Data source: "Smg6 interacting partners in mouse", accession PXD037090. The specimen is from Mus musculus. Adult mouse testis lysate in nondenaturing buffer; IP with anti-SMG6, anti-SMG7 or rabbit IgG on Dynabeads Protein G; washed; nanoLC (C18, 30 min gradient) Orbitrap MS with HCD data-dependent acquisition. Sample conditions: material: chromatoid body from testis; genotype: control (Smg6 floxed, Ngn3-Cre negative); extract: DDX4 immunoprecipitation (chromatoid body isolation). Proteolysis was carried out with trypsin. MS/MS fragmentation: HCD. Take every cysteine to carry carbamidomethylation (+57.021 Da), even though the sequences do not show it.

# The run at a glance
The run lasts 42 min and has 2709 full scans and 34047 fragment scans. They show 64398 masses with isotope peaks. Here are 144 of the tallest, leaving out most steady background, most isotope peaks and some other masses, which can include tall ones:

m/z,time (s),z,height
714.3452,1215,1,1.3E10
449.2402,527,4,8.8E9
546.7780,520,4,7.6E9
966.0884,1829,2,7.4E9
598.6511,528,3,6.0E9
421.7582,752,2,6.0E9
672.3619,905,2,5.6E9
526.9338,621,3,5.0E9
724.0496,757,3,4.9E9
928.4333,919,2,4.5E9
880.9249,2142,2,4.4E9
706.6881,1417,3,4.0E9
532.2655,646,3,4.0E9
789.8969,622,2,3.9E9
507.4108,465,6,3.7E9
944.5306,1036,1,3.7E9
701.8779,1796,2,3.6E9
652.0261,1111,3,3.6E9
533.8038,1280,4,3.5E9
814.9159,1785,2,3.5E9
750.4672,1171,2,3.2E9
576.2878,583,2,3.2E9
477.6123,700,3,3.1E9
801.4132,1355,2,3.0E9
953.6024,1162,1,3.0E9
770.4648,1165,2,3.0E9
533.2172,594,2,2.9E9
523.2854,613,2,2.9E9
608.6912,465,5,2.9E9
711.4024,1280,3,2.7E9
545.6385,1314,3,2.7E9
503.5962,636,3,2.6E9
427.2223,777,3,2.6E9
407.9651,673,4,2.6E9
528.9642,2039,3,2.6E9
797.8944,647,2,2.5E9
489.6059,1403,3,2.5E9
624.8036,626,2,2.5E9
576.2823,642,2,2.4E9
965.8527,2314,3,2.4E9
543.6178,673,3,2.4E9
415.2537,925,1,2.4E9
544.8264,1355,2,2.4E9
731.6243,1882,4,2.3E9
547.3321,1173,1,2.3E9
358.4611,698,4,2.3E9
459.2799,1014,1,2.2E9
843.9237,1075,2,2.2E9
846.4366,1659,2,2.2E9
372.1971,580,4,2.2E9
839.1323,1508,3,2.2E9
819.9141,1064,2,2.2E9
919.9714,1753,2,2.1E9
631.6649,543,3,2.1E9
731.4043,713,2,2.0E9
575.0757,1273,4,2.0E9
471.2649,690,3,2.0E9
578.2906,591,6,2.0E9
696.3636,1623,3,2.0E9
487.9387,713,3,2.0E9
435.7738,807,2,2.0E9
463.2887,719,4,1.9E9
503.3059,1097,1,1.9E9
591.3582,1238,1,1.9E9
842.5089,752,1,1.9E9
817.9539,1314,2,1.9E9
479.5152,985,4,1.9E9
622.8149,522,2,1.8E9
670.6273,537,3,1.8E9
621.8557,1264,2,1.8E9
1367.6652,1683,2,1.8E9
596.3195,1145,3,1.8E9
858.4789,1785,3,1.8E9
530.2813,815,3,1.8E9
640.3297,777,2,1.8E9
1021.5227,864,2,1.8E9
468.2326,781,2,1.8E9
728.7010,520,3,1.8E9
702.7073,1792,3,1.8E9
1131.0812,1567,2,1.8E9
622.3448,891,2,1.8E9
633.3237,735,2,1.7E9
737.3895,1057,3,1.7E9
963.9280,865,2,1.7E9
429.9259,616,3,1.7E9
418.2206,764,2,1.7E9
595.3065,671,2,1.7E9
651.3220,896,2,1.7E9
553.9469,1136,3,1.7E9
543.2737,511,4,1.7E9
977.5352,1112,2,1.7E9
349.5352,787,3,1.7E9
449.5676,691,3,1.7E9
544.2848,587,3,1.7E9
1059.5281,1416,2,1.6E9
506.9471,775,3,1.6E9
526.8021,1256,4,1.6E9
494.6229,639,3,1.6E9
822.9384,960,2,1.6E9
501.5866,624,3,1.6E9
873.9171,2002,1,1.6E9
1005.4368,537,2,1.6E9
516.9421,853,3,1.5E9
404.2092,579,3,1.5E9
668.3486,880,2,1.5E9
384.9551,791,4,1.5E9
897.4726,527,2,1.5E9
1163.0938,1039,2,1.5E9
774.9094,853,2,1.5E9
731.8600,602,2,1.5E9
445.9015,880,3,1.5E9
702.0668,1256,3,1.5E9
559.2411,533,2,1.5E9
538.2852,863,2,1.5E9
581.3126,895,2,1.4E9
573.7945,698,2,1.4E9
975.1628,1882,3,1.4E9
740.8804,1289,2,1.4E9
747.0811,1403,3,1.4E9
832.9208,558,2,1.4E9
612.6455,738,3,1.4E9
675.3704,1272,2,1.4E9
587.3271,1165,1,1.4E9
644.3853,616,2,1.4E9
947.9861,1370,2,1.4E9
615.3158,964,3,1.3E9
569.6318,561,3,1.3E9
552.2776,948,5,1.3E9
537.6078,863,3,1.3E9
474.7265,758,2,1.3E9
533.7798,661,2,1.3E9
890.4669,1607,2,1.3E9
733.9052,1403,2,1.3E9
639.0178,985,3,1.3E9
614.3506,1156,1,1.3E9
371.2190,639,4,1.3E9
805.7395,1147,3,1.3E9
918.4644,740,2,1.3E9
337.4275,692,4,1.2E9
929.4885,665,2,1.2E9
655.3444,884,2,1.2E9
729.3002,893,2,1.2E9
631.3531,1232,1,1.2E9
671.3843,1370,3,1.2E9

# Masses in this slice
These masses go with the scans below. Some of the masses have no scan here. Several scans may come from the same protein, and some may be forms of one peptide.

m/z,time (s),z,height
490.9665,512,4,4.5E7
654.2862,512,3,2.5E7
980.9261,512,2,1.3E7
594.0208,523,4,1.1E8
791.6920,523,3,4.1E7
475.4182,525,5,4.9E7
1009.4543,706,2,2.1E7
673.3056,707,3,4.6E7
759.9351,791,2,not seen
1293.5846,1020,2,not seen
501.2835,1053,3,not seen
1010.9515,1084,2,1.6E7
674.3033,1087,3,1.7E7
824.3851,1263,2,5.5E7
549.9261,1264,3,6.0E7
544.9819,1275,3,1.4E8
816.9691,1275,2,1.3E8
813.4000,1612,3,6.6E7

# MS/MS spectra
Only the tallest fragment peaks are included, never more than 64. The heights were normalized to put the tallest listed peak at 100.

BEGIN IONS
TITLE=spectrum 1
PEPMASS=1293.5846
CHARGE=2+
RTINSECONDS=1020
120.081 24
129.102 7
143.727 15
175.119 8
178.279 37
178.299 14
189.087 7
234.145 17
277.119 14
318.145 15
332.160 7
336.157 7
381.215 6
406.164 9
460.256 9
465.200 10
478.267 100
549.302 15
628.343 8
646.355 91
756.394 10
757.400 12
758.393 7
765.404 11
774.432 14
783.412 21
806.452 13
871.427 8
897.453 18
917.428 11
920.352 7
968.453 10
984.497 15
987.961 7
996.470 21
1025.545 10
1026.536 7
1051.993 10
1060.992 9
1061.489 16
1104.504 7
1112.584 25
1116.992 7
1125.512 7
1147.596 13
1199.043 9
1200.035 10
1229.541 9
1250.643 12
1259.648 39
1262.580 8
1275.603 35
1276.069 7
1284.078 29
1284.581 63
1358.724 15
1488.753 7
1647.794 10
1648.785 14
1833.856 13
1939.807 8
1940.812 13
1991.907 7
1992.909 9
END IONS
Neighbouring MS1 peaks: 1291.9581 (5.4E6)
Assignment: TSFEEGTGECEVFSKNHPAPFSK at M+1 - 0.99
Assignments:
y2 234.145
y3 381.215
y4 478.267
y5 549.302
y6 646.355
y7 783.412
y8 897.453
y9 1025.545
y10 1112.584
y11 1259.648
y12 1358.724
y14 1647.794
y16 1833.856
y16 2+ 917.428
y18 1991.907
y18 2+ 996.470
y19 2+ 1060.992
y20 2+ 1125.512
y21 2+ 1199.043
b2 189.087
b3 336.157
b4 465.200
b17 1939.807
y1-H2O 129.102
y4-H2O 460.256
y6-H2O 628.343
y7-H2O 765.404
y18-NH3 2+ 987.961
y19-H2O 2+ 1051.993
y20-NH3 2+ 1116.992
b3-H2O 318.145
b9-H2O 920.352
p-H2O 2+ 1284.078
p-NH3 2+ 1284.581
internal FE 277.119
internal PFS 332.160
internal FEE 406.164
immonium F 120.081
y19 2+ 13C 1061.489
y14 13C 1648.785
b17 13C 1940.812
y18 13C 1992.909

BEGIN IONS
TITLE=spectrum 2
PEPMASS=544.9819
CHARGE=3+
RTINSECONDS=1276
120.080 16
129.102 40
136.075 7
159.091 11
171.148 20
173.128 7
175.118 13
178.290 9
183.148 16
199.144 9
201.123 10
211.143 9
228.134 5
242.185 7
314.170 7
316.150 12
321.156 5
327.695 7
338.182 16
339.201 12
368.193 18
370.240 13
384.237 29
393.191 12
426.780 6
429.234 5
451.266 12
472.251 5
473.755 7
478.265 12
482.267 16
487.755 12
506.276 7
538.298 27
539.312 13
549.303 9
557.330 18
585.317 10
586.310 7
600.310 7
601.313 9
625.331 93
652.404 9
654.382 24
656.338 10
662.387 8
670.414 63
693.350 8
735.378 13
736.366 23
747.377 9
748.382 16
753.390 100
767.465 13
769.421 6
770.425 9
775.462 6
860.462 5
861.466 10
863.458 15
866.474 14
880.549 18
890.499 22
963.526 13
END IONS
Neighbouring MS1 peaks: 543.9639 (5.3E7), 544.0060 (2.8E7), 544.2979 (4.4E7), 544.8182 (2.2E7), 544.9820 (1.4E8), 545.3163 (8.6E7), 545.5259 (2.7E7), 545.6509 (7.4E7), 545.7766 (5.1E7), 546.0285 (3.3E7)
Assignment: IKSIDLPIQSSLYR - 0.98
Assignments:
y1 175.118
y2 338.182
y3 451.266
y4 538.298
y5 625.331
y6 753.390
y7 866.474
y8 963.526
y8 2+ 482.267
b2 242.185
b5 557.330
b6 670.414
b7 767.465
b7 2+ 384.237
b8 880.549
y2-NH3 321.156
y6-H2O 735.378
y6-NH3 736.366
y6-H2O 2+ 368.193
y8-NH3 2+ 473.755
b6-H2O 652.404
p-NH3 3+ 539.312
internal SI-CO 173.128
internal LP-CO 183.148
internal SI 201.123
internal LP 211.143
internal SID 316.150
internal PIQ 339.201
internal SIDL 429.234
immonium Y 136.075
Probably co-isolated: RTDGGLFLLADVSHK (3+, m/z 543.63): b6 600.310, y6 656.338, b7 747.377, y7 769.421, b8 860.462

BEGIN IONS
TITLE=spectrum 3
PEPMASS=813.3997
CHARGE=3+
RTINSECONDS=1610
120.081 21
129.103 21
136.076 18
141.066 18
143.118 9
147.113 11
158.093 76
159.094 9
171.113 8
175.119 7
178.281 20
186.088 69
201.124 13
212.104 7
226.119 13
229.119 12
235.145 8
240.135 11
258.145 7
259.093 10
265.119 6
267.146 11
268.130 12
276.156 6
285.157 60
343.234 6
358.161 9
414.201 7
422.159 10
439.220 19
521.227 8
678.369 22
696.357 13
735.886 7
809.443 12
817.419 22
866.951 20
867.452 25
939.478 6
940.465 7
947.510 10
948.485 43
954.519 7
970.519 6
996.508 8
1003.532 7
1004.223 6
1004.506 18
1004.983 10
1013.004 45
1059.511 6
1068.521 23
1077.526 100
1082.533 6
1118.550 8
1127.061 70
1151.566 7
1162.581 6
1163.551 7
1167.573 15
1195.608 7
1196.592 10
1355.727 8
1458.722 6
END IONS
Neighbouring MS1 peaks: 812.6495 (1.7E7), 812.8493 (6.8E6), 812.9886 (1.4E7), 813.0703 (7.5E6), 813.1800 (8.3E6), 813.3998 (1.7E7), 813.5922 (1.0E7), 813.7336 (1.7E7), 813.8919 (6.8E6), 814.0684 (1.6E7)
Assignment: NAVEEYVYDFRDKLGTVYEK - 0.99
Assignments:
y1 147.113
y2 276.156
y3 439.220
y6 696.357
y7 809.443
y11 1355.727
y11 2+ 678.369
y12 2+ 735.886
y13 2+ 817.419
y14 2+ 866.951
y15 2+ 948.485
y16 2+ 1013.004
y17 2+ 1077.526
y18 2+ 1127.061
y19 2+ 1162.581
b2 186.088
b3 285.157
b4 414.201
y1-H2O 129.103
y2-H2O 258.145
y15-H2O 2+ 939.478
y17-H2O 2+ 1068.521
y18-NH3 2+ 1118.550
b3-H2O 267.146
b3-NH3 268.130
a2 158.093
internal AV-CO 143.118
internal AV 171.113
internal TV 201.124
internal VE 229.119
internal EE 259.093
internal VEE 358.161
internal EEY 422.159
internal VEEY 521.227
immonium F 120.081
immonium Y 136.076
y14 2+ 13C 867.452

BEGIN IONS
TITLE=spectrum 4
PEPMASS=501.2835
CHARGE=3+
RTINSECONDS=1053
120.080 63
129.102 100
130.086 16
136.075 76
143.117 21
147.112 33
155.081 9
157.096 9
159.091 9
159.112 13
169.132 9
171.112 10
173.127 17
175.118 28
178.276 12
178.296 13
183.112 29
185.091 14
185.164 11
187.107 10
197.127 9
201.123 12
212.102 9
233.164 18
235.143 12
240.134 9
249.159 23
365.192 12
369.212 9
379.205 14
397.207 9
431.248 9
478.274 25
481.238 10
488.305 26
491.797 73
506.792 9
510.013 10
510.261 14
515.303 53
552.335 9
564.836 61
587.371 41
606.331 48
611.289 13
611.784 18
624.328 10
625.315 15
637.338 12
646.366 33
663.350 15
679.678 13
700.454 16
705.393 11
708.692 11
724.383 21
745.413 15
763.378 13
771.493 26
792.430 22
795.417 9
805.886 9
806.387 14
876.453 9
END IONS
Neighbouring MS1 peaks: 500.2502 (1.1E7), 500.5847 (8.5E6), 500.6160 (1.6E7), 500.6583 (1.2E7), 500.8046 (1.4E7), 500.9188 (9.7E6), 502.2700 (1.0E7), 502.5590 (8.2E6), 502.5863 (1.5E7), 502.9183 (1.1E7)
Assignment: [Gln->pyro-Glu]-QVYVDRLQELKK - 0.90
Assignments:
y1 147.112
y8 2+ 515.303
y9 2+ 564.836
y10 2+ 646.366
y10 3+ 431.248
y1-H2O 129.102
y1-NH3 130.086
y8-NH3 2+ 506.792
a2 183.112
immonium Y 136.075

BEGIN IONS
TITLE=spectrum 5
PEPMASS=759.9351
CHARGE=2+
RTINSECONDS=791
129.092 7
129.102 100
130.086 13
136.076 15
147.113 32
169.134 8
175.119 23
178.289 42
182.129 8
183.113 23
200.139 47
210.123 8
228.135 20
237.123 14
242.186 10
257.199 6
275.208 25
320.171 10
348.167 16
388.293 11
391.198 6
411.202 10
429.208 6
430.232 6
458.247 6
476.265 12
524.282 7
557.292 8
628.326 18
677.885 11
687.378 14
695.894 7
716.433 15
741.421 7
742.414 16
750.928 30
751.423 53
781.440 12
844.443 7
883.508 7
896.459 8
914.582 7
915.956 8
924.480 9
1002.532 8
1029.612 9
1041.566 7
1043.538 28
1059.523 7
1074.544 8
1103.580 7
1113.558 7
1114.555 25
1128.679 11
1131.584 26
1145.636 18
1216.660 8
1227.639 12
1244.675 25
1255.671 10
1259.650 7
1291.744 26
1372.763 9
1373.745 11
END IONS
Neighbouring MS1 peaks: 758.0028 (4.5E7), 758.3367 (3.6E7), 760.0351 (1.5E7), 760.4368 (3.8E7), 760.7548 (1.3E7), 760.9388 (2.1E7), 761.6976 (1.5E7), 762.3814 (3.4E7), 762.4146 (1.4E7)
Assignment: QVYVDRLQELKK - 0.99
Assignments:
y1 147.113
y2 275.208
y3 388.293
y7 914.582
y8 1029.612
y9 1128.679
y10 1291.744
b2 228.135
b3 391.198
b8 1002.532
b9 1131.584
b10 1244.675
b11 1372.763
y1-H2O 129.102
y1-NH3 130.086
y2-H2O 257.199
b2-H2O 210.123
b9-H2O 1113.558
b9-NH3 1114.555
b9-H2O 2+ 557.292
b10-NH3 1227.639
b11-H2O 2+ 677.885
a2 200.139
p-H2O 2+ 750.928
p-NH3 2+ 751.423
internal LK 242.186
immonium Y 136.076

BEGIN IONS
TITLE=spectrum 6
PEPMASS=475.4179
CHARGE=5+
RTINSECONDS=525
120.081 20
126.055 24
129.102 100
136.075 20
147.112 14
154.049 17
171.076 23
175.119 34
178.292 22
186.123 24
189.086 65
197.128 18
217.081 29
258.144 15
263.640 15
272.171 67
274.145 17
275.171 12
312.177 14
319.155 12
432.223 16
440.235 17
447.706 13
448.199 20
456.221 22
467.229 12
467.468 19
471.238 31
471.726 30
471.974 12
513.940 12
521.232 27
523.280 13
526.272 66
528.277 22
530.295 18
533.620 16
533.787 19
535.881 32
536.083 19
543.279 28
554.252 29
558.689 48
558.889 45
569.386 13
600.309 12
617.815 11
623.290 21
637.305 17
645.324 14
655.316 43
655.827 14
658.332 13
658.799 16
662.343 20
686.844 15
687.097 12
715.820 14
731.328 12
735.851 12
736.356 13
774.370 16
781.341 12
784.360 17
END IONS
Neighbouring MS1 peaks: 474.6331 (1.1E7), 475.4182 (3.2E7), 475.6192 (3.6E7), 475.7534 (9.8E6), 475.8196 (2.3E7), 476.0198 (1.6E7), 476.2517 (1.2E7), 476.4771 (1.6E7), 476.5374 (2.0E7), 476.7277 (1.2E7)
Assignment: SEGKEDVDKMQVDQEEGGHQK - 0.90
Assignments:
y1 147.112
y2 275.171
y5 526.272
y5 2+ 263.640
y6 655.316
y7 784.360
b2 217.081
b13 2+ 731.328
y1-H2O 129.102
y2-NH3 258.144
y6-H2O 637.305
y6-H2O 2+ 319.155
y8-H2O 2+ 447.706
y8-NH3 2+ 448.199
a2 189.086

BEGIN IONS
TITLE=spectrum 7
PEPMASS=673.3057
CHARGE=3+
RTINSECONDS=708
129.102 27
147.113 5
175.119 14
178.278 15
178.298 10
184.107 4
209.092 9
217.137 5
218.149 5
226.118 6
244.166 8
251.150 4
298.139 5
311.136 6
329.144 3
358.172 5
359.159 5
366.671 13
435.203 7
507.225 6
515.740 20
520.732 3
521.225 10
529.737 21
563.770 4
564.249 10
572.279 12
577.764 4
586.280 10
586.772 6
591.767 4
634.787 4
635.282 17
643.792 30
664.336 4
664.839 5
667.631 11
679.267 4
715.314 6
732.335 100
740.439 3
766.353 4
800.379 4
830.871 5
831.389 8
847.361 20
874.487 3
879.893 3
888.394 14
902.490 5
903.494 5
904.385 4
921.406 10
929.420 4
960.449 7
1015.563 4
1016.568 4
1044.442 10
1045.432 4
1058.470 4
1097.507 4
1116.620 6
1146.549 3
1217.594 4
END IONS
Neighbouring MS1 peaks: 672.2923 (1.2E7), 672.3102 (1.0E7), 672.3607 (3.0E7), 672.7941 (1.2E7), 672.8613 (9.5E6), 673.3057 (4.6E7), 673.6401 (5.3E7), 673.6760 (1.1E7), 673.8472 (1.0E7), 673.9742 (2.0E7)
Assignment: NKDERYDHLDPAEMER - 0.99
Assignments:
y1 175.119
y3 435.203
y4 564.249
y5 635.282
y6 732.335
y6 2+ 366.671
y7 847.361
y8 960.449
y9 1097.507
y12 2+ 766.353
y13 2+ 830.871
y14 2+ 888.394
b3 358.172
b7 921.406
b8 1058.470
b8 2+ 529.737
b9 2+ 586.280
b10 2+ 643.792
y6-NH3 715.314
b2-NH3 226.118
b7-NH3 904.385
b8-H2O 2+ 520.732
b8-NH3 2+ 521.225
b9-NH3 2+ 577.764
b10-H2O 2+ 634.787
p-NH3 3+ 667.631
internal HL 251.150
internal PAE 298.139

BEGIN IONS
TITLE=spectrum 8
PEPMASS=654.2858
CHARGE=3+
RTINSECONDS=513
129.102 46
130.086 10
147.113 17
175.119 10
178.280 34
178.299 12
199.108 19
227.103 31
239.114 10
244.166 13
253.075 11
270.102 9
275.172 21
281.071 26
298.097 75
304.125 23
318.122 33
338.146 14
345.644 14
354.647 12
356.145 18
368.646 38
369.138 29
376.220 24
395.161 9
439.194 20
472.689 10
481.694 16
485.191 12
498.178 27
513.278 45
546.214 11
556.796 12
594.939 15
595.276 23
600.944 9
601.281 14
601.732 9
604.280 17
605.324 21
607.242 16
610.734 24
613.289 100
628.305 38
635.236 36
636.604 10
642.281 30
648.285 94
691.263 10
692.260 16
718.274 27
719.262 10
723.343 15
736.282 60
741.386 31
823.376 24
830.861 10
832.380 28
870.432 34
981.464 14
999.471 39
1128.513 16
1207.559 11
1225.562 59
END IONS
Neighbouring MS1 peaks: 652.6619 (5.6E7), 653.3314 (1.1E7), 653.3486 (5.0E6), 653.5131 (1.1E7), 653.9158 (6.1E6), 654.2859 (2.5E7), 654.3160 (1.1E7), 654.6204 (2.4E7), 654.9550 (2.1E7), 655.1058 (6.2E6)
Assignment: CHAEHTPEEEIDHTGAK - 0.99
Assignments:
y1 147.113
y3 275.172
y4 376.220
y5 513.278
y6 628.305
y7 741.386
y8 870.432
y9 999.471
y10 1128.513
y11 1225.562
y11 2+ 613.289
y15 2+ 832.380
y16 3+ 600.944
b2 298.097
b3 369.138
b4 498.178
b5 635.236
b5 2+ 318.122
b6 736.282
b6 2+ 368.646
b8 2+ 481.694
b9 2+ 546.214
b10 2+ 610.734
y1-H2O 129.102
y1-NH3 130.086
y9-H2O 981.464
y11-H2O 1207.559
y11-H2O 2+ 604.280
y13-H2O 2+ 723.343
y15-H2O 2+ 823.376
b6-H2O 718.274
b8-H2O 2+ 472.689
b10-H2O 2+ 601.732
a2 270.102
a5 607.242
p-H2O 3+ 648.285
internal TP 199.108
internal PE 227.103
internal HT 239.114
internal HAE 338.146
internal PEE 356.145
internal AEHT 439.194
internal PEEE 485.191
y16 3+ 13C 601.281

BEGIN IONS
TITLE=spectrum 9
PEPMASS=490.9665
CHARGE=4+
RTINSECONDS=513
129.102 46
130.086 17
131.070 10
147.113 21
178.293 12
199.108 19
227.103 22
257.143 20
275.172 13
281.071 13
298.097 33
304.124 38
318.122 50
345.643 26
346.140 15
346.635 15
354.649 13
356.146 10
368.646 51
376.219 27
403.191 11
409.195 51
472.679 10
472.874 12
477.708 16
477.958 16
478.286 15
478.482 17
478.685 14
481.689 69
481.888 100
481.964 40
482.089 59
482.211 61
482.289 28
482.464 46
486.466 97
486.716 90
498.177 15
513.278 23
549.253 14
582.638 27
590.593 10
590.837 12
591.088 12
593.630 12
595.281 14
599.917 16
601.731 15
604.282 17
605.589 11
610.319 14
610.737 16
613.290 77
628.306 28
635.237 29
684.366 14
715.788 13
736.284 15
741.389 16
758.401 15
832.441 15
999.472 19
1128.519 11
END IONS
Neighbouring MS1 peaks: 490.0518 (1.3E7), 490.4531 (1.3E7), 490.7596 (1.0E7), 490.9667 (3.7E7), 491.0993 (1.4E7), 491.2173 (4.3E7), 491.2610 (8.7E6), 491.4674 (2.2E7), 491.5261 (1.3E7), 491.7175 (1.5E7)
Same neutral mass as scan 8, in a different charge state and at about the same time. Shared peaks include scan 8's y3, y4, y5, y6, y7, y9, y10 and y11 2+.
Assignment: CHAEHTPEEEIDHTGAK - 0.99
Assignments:
y1 147.113
y3 275.172
y4 376.219
y5 513.278
y5 2+ 257.143
y6 628.306
y7 741.389
y9 999.472
y10 1128.519
y11 2+ 613.290
y11 3+ 409.195
b2 298.097
b4 498.177
b5 635.237
b5 2+ 318.122
b6 736.284
b6 2+ 368.646
b8 2+ 481.689
b10 2+ 610.737
b16 3+ 605.589
y1-H2O 129.102
y1-NH3 130.086
y11-H2O 2+ 604.282
b10-H2O 2+ 601.731
b12-H2O 2+ 715.788
p-H2O 4+ 486.466
p-NH3 4+ 486.716
internal TP 199.108
internal PE 227.103
internal PEE 356.146

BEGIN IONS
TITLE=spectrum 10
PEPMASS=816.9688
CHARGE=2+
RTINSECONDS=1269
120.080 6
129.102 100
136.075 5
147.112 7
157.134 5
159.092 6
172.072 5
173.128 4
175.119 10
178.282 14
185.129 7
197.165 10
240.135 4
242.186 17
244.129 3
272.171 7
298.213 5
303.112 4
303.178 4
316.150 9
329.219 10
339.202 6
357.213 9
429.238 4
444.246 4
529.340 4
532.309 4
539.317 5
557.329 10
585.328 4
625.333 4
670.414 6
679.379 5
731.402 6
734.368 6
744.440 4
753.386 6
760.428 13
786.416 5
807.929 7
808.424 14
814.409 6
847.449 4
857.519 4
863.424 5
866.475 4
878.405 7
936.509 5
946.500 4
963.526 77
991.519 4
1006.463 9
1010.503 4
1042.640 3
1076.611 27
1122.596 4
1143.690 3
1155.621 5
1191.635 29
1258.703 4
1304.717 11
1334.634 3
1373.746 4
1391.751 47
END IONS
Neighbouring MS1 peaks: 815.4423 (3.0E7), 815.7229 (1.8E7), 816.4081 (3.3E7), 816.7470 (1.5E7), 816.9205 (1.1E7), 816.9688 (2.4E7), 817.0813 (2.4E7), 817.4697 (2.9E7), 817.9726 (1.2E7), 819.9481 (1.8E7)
The same neutral mass as scan 2, in a different charge state and at about the same time. Recurring here: that scan's b2, b5, b6, y1, y5, y6, y7 and y8.
Assignment: IKSIDLPIQSSLYR - 0.99
Assignments:
y1 175.119
y5 625.333
y6 753.386
y7 866.475
y8 963.526
y9 1076.611
y10 1191.635
y11 1304.717
y12 1391.751
y13 2+ 760.428
b2 242.186
b3 329.219
b5 557.329
b6 670.414
y8-NH3 946.500
y12-H2O 1373.746
b5-H2O 539.317
internal SID 316.150
internal PIQ 339.202
internal KSID 444.246
immonium Y 136.075

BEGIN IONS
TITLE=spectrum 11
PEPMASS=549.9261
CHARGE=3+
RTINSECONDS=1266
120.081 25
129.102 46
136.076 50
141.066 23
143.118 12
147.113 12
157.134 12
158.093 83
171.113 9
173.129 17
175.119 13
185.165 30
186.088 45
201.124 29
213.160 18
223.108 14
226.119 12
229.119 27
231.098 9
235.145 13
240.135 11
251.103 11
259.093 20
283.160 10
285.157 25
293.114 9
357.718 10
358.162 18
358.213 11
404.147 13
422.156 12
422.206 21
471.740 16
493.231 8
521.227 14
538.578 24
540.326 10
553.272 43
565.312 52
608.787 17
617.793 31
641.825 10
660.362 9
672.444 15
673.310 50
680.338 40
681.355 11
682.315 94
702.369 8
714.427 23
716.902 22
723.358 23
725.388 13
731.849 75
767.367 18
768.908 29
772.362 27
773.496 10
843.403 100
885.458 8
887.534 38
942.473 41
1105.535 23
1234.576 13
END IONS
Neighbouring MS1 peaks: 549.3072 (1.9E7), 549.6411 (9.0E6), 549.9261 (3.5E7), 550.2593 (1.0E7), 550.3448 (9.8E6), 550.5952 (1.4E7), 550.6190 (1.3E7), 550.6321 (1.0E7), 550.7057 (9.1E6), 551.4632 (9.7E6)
Against scan 3, this peptide measures about 790.42 Da lighter. The peaks in common include scan 3's b2, b3 and y1. Moved by the same mass, divided by the ion's charge: scan 3's y11 to 565.312 (y4 here), y11 2+ to 283.160 (y4 2+ here), y13 2+ to 422.206 (y6 2+ here), y14 2+ to 471.740 (y7 2+ here), y15 2+ to 553.272 (y8 2+ here).
Assignment: NAVEEYVYDFRDK - 0.99
Assignments:
y1 147.113
y4 565.312
y4 2+ 283.160
y5 680.338
y6 843.403
y6 2+ 422.206
y7 942.473
y7 2+ 471.740
y8 1105.535
y8 2+ 553.272
y9 1234.576
y9 2+ 617.793
y10 2+ 682.315
y11 2+ 731.849
y12 2+ 767.367
b2 186.088
b3 285.157
y1-H2O 129.102
y9-H2O 2+ 608.787
y10-H2O 2+ 673.310
a2 158.093
internal AV-CO 143.118
internal AV 171.113
internal VE-CO 201.124
internal VE 229.119
internal EE-CO 231.098
internal EE 259.093
internal EY 293.114
internal VEE 358.162
internal EEY-H2O 404.147
internal EEY 422.156
internal VEEY 521.227
immonium F 120.081
immonium Y 136.076

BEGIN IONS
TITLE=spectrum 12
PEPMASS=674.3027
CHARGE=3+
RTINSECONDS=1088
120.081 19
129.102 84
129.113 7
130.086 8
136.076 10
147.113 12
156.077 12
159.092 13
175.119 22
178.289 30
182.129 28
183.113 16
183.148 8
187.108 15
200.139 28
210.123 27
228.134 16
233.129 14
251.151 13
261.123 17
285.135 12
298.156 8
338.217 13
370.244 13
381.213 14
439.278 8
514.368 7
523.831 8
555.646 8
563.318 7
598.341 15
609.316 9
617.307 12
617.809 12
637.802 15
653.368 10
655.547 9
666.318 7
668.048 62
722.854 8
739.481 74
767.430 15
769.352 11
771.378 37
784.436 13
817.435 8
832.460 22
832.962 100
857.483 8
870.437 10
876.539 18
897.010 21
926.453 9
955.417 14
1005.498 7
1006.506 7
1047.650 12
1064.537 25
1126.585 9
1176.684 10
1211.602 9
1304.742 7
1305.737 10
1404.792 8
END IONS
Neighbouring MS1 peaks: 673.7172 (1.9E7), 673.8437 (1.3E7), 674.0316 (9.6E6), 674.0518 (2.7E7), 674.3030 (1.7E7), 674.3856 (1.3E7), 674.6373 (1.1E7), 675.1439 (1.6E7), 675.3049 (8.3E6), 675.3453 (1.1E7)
Assignment: WKTSFEEGTGECEVFSK - 0.90
Assignments:
y1 147.113
y3 381.213
y5 609.316
y6 769.352
y8 955.417
y1-H2O 129.102
y1-NH3 130.086
b2-NH3 298.156
immonium F 120.081
immonium W 159.092

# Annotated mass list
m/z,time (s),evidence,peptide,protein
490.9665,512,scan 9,CHAEHTPEEEIDHTGAK,Hspa4l
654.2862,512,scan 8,CHAEHTPEEEIDHTGAK,Hspa4l
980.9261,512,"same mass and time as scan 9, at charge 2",CHAEHTPEEEIDHTGAK,Hspa4l
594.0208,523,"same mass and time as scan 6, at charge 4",SEGKEDVDKMQVDQEEGGHQK,Hspa4l
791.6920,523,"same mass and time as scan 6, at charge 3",SEGKEDVDKMQVDQEEGGHQK,Hspa4l
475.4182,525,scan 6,SEGKEDVDKMQVDQEEGGHQK,Hspa4l
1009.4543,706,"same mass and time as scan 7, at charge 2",NKDERYDHLDPAEMER,Hspa4l
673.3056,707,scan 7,NKDERYDHLDPAEMER,Hspa4l
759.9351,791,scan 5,QVYVDRLQELKK,Hspa4l
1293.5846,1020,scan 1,TSFEEGTGECEVFSKNHPAPFSK at M+1,Hspa4l
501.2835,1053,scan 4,[Gln->pyro-Glu]-QVYVDRLQELKK,Hspa4l
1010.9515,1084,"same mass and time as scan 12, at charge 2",WKTSFEEGTGECEVFSK,Hspa4l
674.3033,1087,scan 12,WKTSFEEGTGECEVFSK,Hspa4l
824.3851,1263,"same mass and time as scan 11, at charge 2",NAVEEYVYDFRDK,Hspa4l
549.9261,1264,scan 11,NAVEEYVYDFRDK,Hspa4l
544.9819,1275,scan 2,IKSIDLPIQSSLYR,Hspa4l
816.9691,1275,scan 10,IKSIDLPIQSSLYR,Hspa4l
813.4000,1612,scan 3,NAVEEYVYDFRDKLGTVYEK,Hspa4l

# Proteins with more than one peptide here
- Scans 1, 2, 3, 4, 5, 6, 7, 8, 9, 10, 11 and 12: 9 peptides of Heat shock 70 kDa protein 4L (Hspa4l, P48722). These scans cover residues 406-430, 519-556, 577-590, 622-641, 672-683 and 721-736 of its 838 residues.